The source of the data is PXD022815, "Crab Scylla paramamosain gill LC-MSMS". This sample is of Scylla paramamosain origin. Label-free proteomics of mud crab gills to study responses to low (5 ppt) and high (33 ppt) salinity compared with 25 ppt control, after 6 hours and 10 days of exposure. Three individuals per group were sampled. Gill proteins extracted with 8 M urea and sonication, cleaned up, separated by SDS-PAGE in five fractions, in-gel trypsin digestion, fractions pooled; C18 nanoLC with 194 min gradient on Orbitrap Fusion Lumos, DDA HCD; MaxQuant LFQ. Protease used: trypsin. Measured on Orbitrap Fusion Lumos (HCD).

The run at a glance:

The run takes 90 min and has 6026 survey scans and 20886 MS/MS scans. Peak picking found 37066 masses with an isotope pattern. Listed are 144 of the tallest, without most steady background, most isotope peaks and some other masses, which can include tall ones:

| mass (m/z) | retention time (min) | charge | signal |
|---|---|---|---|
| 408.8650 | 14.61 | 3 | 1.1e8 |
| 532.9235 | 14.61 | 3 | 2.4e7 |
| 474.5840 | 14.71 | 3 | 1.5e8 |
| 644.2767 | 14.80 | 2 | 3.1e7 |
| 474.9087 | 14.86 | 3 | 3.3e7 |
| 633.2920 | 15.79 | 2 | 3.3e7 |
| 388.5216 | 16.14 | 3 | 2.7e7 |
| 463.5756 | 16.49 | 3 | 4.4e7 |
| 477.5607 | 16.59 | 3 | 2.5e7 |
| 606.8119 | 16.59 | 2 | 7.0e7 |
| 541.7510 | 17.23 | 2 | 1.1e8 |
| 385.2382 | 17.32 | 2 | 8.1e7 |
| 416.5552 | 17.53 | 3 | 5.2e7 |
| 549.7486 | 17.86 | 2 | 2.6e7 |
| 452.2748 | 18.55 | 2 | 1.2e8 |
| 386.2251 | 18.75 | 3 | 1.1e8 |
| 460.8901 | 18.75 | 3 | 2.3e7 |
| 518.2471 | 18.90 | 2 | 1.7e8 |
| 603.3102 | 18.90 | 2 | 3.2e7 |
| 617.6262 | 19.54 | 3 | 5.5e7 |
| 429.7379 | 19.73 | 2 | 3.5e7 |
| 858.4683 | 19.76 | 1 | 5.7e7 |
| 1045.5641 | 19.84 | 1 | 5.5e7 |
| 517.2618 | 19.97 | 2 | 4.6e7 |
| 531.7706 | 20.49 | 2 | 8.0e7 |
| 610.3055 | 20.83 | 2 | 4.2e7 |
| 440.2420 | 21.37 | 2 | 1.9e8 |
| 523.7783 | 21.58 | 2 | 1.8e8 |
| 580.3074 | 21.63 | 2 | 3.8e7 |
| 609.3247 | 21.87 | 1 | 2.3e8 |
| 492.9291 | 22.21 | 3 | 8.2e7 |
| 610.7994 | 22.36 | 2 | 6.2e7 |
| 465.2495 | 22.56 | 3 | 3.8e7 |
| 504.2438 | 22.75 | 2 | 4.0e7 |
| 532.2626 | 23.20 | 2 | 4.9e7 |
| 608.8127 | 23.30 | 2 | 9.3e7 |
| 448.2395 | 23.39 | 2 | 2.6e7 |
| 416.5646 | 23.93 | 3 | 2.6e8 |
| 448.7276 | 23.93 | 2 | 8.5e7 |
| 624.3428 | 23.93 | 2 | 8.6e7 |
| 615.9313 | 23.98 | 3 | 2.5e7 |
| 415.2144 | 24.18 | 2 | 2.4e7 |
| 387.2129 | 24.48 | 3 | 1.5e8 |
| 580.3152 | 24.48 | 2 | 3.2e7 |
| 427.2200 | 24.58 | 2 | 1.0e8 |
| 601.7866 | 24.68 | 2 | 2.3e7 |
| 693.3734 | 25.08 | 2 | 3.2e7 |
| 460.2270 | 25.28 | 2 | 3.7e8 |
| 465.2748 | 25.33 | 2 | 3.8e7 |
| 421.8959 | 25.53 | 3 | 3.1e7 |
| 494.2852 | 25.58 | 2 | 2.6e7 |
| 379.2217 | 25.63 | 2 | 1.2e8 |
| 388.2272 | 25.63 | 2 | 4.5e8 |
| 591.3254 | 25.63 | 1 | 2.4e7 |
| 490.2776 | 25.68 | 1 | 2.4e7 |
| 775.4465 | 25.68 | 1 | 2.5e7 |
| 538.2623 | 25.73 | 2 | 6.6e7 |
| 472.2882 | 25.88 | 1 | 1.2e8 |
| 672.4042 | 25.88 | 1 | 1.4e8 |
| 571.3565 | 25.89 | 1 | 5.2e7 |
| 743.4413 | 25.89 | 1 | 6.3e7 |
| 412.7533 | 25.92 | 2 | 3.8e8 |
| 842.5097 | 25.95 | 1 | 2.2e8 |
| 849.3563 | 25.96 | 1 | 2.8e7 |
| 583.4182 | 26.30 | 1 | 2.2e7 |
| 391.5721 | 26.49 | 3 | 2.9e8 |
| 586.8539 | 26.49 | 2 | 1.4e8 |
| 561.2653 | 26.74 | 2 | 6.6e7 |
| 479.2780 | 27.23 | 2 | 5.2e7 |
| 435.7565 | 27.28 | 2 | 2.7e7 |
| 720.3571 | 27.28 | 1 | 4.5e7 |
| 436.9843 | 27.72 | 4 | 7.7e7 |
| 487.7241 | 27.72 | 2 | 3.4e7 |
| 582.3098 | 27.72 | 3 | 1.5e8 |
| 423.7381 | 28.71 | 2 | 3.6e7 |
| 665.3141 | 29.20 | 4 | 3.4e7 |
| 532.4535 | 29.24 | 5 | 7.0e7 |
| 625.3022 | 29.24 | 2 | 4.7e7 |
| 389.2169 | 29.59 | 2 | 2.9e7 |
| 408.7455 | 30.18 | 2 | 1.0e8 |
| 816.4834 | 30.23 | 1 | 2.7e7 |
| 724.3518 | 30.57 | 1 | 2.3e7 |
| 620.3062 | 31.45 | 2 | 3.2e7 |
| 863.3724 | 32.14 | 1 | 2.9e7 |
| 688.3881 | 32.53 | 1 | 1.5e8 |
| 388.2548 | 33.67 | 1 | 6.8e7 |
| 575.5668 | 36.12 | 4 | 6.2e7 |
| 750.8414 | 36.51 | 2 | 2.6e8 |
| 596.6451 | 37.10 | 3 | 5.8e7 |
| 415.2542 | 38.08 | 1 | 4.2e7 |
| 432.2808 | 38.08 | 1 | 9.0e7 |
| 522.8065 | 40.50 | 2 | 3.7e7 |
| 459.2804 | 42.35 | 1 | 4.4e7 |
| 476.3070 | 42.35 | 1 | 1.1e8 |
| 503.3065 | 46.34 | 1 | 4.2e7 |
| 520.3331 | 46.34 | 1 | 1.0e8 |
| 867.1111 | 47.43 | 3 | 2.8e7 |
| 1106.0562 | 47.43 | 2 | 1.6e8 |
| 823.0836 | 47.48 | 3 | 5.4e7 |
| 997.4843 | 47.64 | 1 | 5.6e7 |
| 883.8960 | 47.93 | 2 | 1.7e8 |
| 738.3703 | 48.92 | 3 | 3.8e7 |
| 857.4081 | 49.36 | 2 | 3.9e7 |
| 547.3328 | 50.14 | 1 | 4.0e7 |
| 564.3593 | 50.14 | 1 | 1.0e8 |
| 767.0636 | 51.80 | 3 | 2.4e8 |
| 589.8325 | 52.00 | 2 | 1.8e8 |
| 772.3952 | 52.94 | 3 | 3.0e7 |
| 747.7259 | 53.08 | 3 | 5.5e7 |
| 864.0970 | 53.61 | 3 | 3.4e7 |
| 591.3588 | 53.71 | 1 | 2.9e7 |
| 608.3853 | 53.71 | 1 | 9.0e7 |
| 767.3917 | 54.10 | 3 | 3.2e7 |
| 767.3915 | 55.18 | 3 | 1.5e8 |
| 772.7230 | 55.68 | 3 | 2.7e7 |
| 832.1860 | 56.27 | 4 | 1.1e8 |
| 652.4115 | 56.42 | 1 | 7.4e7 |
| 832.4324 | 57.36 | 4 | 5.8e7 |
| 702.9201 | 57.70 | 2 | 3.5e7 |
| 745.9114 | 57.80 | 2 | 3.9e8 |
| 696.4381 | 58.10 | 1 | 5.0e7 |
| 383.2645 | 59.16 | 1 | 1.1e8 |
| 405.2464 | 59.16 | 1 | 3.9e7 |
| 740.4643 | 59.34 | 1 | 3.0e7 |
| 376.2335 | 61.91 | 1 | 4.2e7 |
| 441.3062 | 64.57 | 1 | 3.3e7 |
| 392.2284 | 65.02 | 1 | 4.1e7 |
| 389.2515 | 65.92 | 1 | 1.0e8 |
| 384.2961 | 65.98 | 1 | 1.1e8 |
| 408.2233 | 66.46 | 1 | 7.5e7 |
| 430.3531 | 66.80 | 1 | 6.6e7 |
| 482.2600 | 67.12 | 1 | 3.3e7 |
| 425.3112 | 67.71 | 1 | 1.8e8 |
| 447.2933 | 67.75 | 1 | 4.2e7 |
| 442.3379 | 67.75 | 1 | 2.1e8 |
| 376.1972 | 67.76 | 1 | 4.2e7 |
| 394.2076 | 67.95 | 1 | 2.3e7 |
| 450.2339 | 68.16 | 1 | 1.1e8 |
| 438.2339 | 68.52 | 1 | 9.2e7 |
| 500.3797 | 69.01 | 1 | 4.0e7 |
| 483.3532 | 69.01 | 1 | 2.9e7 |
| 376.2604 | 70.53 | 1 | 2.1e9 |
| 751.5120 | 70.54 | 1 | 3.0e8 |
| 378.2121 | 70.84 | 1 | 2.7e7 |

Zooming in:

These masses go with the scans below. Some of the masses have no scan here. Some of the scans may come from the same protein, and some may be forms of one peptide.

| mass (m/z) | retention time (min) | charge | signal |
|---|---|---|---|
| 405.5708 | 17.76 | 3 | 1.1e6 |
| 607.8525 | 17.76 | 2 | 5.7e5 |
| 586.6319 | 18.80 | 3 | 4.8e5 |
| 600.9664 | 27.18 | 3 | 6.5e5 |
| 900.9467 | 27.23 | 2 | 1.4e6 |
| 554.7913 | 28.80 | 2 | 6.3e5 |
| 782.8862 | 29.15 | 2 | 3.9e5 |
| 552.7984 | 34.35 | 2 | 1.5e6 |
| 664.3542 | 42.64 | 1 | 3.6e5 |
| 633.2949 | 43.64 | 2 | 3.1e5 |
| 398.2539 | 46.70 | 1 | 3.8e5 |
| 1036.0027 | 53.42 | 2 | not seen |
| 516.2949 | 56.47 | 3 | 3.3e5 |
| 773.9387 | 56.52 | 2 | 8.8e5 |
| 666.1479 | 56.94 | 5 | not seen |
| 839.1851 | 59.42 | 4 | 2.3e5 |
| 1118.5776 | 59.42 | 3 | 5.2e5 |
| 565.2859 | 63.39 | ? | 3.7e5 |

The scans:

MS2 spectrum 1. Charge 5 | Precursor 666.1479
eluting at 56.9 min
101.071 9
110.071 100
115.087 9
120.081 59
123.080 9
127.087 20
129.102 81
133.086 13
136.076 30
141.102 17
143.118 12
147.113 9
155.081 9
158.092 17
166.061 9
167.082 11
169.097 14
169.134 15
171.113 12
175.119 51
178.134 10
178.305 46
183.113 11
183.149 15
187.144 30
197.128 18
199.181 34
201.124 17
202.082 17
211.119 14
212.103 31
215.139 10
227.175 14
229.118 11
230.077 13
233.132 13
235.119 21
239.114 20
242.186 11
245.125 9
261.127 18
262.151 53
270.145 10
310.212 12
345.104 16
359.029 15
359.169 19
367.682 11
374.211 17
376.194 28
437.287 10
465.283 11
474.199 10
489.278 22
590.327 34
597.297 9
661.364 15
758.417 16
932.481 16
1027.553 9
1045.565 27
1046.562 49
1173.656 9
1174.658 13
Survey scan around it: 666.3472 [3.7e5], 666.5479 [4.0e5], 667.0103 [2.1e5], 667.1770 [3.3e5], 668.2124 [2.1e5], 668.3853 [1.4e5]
Candidate sequences:
#1 IITHPNFN[Deamidated]GNTLDNDIM[Oxidation]LIKLSSPATLNSR (confidence 55%)
#2 IITHPNFNGN[Deamidated]TLDNDIM[Oxidation]LIKLSSPATLNSR (confidence 10%)
#3 IITHPN[Deamidated]FNGNTLDNDIM[Oxidation]LIKLSSPATLNSR (confidence 10%)
#4 IITHPNFNGNTLDN[Deamidated]DIM[Oxidation]LIKLSSPATLNSR (confidence 10%)
The peaks do not settle the modification site.
Source protein: Trypsin (P00761, Sus scrofa), a common contaminant
Annotation, assuming the first:
mz,ion
110.071,H immonium
120.081,F immonium
141.102,internal-PA-CO
158.092,y1-NH3
169.097,internal-PA
175.119,y1
183.113,internal-LS-H2O
187.144,internal-IT-CO
197.128,internal-IT-H2O
199.181,a2
201.124,internal-LS
202.082,internal-NS
211.119,internal-TH-CO
212.103,internal-PN
215.139,internal-IT
227.175,b2
229.118,internal-LD
230.077,internal-DN
233.132,internal-IM[Oxidation]-CO
235.119,internal-HP
239.114,internal-TH
242.186,internal-IK
245.125,y2-NH3
261.127,internal-IM[Oxidation]
262.151,y2
270.145,internal-PAT
310.212,b3-H2O
345.104,internal-DND
359.169,y3-NH3
374.211,internal-IM[Oxidation]L
376.194,y3
437.287,a4
465.283,b4
474.199,internal-PNFN[Deamidated]
489.278,y4
590.327,y5
661.364,y6
758.417,y7
932.481,y9
1027.553,y10-H2O
1045.565,y10
1173.656,y11

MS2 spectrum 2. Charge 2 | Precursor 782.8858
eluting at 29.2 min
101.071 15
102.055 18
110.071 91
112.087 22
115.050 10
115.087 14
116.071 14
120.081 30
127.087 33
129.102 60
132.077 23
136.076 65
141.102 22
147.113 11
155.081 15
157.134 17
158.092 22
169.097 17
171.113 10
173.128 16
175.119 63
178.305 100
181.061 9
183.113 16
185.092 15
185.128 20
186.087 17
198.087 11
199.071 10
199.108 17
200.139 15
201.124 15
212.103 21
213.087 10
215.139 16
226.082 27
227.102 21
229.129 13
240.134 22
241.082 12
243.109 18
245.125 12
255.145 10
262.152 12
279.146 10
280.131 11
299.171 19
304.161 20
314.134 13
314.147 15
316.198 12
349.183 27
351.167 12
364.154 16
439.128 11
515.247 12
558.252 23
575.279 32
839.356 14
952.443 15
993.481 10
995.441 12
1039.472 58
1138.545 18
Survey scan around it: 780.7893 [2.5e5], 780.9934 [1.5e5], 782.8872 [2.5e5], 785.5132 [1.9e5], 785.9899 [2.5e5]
Candidate sequences:
#1 LANQVSLM[Dioxidation]TPESSR (confidence 90%)
Source protein: Cubilin (O3P69_001286, A0AAW0URK2)
Annotation:
mz,ion
101.071,Q immonium
102.055,E immonium
112.087,R-NH3 immonium
157.134,a2
158.092,y1-NH3
175.119,y1
185.128,b2
245.125,y2-NH3
262.152,y2
299.171,b3
314.134,internal-PES
314.147,internal-ANQ
349.183,y3
364.154,internal-SLM[Dioxidation]
558.252,y5-NH3
575.279,y5
839.356,y7
952.443,y8
1039.472,y9
1138.545,y10

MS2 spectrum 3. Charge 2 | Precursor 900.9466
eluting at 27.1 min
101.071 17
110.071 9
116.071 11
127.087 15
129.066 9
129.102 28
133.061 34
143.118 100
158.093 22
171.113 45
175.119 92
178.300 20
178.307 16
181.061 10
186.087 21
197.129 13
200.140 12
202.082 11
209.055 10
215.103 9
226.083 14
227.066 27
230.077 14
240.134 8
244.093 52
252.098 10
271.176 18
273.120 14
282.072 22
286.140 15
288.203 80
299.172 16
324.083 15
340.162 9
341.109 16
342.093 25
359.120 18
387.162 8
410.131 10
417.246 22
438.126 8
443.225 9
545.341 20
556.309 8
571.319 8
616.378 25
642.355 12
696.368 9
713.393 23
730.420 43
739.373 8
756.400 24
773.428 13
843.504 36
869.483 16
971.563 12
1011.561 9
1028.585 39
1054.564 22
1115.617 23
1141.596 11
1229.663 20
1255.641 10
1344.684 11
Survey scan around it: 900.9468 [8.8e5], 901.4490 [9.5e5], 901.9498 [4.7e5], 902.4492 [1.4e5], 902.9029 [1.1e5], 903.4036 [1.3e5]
Candidate sequences: none found

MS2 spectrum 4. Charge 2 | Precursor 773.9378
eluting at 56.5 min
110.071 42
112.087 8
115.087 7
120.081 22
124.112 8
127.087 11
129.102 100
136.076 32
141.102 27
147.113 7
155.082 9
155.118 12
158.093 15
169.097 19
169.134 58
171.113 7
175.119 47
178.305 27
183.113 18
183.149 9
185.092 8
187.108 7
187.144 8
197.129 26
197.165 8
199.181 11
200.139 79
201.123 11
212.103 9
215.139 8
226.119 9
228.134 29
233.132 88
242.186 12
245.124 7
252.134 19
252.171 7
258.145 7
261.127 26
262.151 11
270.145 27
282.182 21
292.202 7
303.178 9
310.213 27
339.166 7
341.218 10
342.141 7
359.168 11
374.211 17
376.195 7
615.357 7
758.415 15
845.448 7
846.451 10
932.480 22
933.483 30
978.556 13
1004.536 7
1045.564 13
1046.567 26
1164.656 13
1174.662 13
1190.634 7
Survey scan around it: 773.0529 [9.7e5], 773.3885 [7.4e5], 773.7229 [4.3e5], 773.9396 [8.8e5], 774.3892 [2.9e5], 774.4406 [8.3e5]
Candidate sequences:
#1 M[Oxidation]LIKLSSPATLNSR (confidence 99%)
Source protein: Trypsin (P00761, Sus scrofa), a common contaminant
Annotation:
mz,ion
112.087,R-NH3 immonium
158.093,y1-NH3
175.119,y1
197.129,b2-CH4SO
233.132,a2
245.124,y2-NH3
252.134,internal-PAT-H2O
261.127,b2
262.151,y2
270.145,internal-PAT
310.213,b3-CH4SO
359.168,y3-NH3
374.211,b3
376.195,y3
758.415,y7
845.448,y8
932.480,y9
1045.564,y10

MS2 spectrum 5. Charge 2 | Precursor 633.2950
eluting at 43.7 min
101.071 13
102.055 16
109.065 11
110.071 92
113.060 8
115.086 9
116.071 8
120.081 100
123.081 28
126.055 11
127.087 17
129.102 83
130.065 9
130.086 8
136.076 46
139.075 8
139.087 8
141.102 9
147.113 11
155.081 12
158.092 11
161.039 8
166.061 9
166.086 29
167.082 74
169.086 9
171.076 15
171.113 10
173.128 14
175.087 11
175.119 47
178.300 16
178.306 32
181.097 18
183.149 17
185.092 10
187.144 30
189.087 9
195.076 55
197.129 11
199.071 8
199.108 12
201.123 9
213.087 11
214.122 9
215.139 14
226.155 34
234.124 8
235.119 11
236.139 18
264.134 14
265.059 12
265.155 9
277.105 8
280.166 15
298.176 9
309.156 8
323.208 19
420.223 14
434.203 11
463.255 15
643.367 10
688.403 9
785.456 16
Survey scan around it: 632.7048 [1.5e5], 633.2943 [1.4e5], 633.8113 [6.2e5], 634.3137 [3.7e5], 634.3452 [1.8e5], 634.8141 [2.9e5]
Candidate sequences: no reliable match

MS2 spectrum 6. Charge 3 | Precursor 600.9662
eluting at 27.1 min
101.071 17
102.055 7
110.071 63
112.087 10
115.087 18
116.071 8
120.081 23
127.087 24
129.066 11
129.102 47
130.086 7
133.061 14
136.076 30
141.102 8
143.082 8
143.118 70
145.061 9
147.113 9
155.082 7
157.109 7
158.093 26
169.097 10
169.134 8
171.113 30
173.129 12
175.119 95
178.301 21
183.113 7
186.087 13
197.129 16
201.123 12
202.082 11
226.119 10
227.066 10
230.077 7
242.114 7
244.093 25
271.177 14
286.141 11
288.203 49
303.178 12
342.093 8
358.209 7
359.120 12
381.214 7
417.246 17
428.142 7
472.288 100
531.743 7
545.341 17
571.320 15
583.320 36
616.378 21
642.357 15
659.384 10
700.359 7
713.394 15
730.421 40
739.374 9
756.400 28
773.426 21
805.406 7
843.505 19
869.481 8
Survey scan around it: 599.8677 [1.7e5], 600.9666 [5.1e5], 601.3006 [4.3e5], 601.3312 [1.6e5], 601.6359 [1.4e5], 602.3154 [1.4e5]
Candidate sequences: no confident match

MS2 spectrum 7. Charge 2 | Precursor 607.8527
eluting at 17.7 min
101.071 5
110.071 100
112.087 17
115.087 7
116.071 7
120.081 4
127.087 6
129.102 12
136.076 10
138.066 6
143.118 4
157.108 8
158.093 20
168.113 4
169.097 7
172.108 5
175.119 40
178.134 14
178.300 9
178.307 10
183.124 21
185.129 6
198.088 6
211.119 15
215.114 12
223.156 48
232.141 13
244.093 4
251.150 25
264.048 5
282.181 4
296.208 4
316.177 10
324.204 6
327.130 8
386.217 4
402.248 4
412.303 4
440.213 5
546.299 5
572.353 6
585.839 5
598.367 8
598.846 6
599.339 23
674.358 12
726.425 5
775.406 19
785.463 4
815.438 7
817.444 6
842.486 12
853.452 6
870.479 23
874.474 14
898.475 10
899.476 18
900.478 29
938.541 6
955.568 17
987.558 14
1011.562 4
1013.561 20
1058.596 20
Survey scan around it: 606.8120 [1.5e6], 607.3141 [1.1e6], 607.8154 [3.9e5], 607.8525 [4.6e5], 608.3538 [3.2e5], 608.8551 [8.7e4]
Candidate sequences:
#1 RLVQATSVAGGR (confidence 90%)
Source protein: WD repeat-containing protein 91 (O3P69_000349, A0AAW0UWD8)
Annotation:
mz,ion
101.071,Q immonium
112.087,R-NH3 immonium
157.108,y1-H2O
158.093,y1-NH3
175.119,y1
215.114,y2-NH3
232.141,y2
546.299,y6
598.846,precursor-H2O^2
599.339,precursor-NH3^2
1058.596,y11

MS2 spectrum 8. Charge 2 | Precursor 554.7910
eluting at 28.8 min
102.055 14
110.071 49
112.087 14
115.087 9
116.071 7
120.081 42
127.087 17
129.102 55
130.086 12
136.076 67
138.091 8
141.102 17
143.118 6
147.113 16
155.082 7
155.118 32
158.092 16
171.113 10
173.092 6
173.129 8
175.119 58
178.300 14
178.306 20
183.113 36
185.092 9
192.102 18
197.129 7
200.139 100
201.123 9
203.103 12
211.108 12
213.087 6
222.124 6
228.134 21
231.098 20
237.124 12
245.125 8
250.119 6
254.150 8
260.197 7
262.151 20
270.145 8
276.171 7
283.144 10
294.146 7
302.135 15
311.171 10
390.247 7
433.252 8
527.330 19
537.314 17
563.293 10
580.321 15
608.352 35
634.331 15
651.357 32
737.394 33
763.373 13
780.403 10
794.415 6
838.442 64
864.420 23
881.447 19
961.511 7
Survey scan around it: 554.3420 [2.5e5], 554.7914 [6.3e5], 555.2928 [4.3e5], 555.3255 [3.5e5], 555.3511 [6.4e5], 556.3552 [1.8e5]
Candidate sequences:
#1 NLTEAFK[Carbamyl]SR (confidence 85%)
Source protein: EF-hand domain-containing protein (O3P69_013043, A0AAW0TUB6)
Annotation:
mz,ion
102.055,E immonium
112.087,R-NH3 immonium
120.081,F immonium
158.092,y1-NH3
175.119,y1
200.139,a2
211.108,b2-NH3
228.134,b2
245.125,y2-NH3
262.151,y2
302.135,internal-TEA
311.171,b3-H2O
433.252,y3
563.293,y4-NH3
580.321,y4
634.331,y5-NH3
651.357,y5
763.373,y6-NH3
780.403,y6
864.420,y7-NH3
881.447,y7

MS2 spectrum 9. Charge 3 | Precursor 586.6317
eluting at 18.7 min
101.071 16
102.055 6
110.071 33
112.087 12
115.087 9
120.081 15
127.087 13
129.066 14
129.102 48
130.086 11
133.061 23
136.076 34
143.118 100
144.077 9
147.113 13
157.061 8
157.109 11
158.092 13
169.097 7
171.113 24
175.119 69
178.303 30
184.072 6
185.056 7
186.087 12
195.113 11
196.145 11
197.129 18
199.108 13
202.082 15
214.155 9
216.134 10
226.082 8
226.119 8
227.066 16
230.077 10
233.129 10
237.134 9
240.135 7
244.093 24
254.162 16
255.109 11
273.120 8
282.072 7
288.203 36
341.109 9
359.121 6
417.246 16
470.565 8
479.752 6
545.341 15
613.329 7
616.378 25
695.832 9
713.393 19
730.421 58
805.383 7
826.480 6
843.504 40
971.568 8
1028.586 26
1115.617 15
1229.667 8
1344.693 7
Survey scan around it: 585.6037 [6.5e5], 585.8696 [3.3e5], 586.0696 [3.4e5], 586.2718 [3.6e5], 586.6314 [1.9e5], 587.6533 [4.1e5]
Candidate sequences:
#1 AVDQDNSGQINAKELR (confidence 99%)
Source protein: EF-hand domain-containing protein (O3P69_013043, A0AAW0TUB6)
Annotation:
mz,ion
101.071,Q immonium
102.055,E immonium
112.087,R-NH3 immonium
143.118,a2
157.109,y1-H2O
158.092,y1-NH3
171.113,b2
175.119,y1
184.072,internal-NS-H2O
186.087,internal-GQ
202.082,internal-NS
230.077,internal-DN
244.093,internal-DQ
255.109,internal-SGQ-H2O
273.120,internal-SGQ
288.203,y2
359.121,internal-DQD
417.246,y3
545.341,y4
616.378,y5
713.393,y6-NH3
730.421,y6
826.480,y7-NH3
843.504,y7
971.568,y8
1028.586,y9
1115.617,y10
1229.667,y11
1344.693,y12

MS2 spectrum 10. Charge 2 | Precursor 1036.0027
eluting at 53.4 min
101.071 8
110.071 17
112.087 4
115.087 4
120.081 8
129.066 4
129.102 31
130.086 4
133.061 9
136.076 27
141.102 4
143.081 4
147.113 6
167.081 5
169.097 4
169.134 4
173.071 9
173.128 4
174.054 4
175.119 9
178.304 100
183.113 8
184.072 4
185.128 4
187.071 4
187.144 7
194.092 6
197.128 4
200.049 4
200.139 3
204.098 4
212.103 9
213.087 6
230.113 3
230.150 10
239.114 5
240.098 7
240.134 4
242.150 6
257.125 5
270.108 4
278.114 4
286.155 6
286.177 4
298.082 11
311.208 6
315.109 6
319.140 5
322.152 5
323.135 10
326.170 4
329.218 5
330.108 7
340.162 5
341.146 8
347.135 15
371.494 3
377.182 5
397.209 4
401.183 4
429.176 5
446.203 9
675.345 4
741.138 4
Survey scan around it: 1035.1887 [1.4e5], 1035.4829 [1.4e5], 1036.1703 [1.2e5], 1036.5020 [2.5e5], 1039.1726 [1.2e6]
Candidate sequences: unknown

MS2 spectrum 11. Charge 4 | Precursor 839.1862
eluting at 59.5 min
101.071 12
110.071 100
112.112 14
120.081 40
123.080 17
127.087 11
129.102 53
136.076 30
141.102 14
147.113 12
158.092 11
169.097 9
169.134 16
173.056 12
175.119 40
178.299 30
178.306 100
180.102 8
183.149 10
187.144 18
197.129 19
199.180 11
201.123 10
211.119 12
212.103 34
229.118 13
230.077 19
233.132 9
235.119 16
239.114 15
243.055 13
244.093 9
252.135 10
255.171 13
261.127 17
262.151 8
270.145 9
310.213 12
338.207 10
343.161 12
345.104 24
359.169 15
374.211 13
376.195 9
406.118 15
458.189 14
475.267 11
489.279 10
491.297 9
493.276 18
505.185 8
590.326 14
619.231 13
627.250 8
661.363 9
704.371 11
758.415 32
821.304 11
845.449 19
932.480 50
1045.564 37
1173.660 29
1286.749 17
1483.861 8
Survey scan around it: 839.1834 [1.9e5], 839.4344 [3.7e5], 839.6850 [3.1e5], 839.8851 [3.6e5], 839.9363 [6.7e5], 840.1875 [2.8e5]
Against scan 4, this peptide measures about 1806.85 Da heavier. Recurring here: that scan's y1, y2, y3, y7, y8, y9 and y10.
Candidate sequences:
#1 [Formyl]-IITHPNFNGNTLDNDIM[Oxidation]LIKLSSPATLNSR (confidence 85%)
Source protein: Trypsin (P00761, Sus scrofa), a common contaminant
Annotation:
mz,ion
110.071,H immonium
120.081,F immonium
141.102,internal-PA-CO
158.092,y1-NH3
169.097,internal-PA
175.119,y1
201.123,internal-LS
211.119,internal-TH-CO
212.103,internal-PN
229.118,internal-LD
230.077,internal-DN
233.132,internal-IM[Oxidation]-CO
235.119,internal-HP
239.114,internal-TH
252.135,internal-PAT-H2O
255.171,b2
261.127,internal-IM[Oxidation]
262.151,y2
270.145,internal-PAT
338.207,b3-H2O
343.161,internal-LDN
345.104,internal-DND
359.169,y3-NH3
374.211,internal-IM[Oxidation]L
376.195,y3
458.189,internal-LDND
475.267,b4-H2O
489.279,y4
493.276,b4
590.326,b5
661.363,y6
704.371,b6
758.415,y7
845.449,y8
932.480,y9
1045.564,y10
1173.660,y11
1286.749,y12

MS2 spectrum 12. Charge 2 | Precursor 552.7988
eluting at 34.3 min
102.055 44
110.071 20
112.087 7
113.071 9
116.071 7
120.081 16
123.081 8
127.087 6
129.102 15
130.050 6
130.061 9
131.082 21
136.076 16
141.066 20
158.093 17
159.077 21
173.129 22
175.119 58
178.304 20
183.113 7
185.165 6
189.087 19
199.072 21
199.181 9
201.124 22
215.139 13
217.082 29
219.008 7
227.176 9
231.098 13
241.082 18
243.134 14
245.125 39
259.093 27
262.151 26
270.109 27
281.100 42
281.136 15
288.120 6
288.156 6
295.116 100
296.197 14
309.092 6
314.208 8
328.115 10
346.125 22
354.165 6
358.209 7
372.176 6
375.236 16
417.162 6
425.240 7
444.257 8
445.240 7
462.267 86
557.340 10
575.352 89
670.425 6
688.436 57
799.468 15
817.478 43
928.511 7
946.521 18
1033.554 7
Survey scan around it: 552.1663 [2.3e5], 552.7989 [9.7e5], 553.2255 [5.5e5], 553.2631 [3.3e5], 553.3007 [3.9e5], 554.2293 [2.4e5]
Candidate sequences:
#1 ASEELLSISR (confidence 99%)
Source protein: Galectin (O3P69_018574, A0AAW0T3N2)
Annotation:
mz,ion
102.055,E immonium
112.087,R-NH3 immonium
131.082,a2
141.066,b2-H2O
158.093,y1-NH3
159.077,b2
173.129,internal-LS-CO
175.119,y1
183.113,internal-LS-H2O
189.087,internal-SE-CO
199.072,internal-SE-H2O
199.181,internal-LL-CO
201.124,internal-LS
215.139,internal-EL-CO
217.082,internal-SE
227.176,internal-LL
231.098,internal-EE-CO
241.082,internal-EE-H2O
243.134,internal-EL
245.125,y2-NH3
259.093,internal-EE
262.151,y2
270.109,b3-H2O
288.120,b3
288.156,internal-SIS
296.197,internal-LLS-H2O
314.208,internal-LLS
328.115,internal-SEE-H2O
346.125,internal-SEE
354.165,internal-EEL-H2O
358.209,y3-NH3
372.176,internal-EEL
375.236,y3
417.162,b4
444.257,y4-H2O
445.240,y4-NH3
462.267,y4
557.340,y5-H2O
575.352,y5
670.425,y6-H2O
688.436,y6
799.468,y7-H2O
817.478,y7
928.511,y8-H2O
946.521,y8
1033.554,y9

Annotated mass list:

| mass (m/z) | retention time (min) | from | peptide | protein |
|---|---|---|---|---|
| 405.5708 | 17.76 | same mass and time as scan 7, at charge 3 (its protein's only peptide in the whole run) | RLVQATSVAGGR | WD repeat-containing protein 91 (A0AAW0UWD8) (rests on one peptide) |
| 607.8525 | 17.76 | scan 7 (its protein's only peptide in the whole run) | RLVQATSVAGGR | WD repeat-containing protein 91 (A0AAW0UWD8) (rests on one peptide) |
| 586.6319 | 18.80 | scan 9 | AVDQDNSGQINAKELR | EF-hand domain-containing protein (A0AAW0TUB6) |
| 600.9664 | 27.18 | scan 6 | unlabelled | - |
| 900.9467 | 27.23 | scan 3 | unlabelled | - |
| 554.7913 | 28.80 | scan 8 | NLTEAFK[Carbamyl]SR | EF-hand domain-containing protein (A0AAW0TUB6) |
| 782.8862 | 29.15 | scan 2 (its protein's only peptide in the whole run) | LANQVSLM[Dioxidation]TPESSR | Cubilin (A0AAW0URK2) (rests on one peptide) |
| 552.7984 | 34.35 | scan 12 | ASEELLSISR | Galectin (A0AAW0T3N2) |
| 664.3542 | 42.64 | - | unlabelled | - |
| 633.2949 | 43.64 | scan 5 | unlabelled | - |
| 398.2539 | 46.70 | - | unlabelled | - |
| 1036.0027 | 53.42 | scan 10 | unlabelled | - |
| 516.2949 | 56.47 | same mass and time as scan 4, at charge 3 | M[Oxidation]LIKLSSPATLNSR | Trypsin (P00761) of Sus scrofa, a contaminant |
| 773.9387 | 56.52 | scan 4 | M[Oxidation]LIKLSSPATLNSR | Trypsin (P00761) of Sus scrofa, a contaminant |
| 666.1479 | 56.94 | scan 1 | IITHPNFN[Deamidated]GNTLDNDIM[Oxidation]LIKLSSPATLNSR (site uncertain) | Trypsin (P00761) of Sus scrofa, a contaminant |
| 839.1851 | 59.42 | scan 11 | [Formyl]-IITHPNFNGNTLDNDIM[Oxidation]LIKLSSPATLNSR | Trypsin (P00761) of Sus scrofa, a contaminant |
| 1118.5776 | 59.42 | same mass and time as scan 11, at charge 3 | [Formyl]-IITHPNFNGNTLDNDIM[Oxidation]LIKLSSPATLNSR | Trypsin (P00761) of Sus scrofa, a contaminant |
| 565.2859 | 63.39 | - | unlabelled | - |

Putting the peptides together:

- Scans 1, 4 and 11: 2 peptides of Trypsin (P00761, Sus scrofa), a common contaminant. These scans cover residues 78-107 of its 231 residues.
- Scans 8 and 9: 2 peptides of EF-hand domain-containing protein (O3P69_013043, A0AAW0TUB6). These scans cover residues 128-143 and 253-261 of its 285 residues.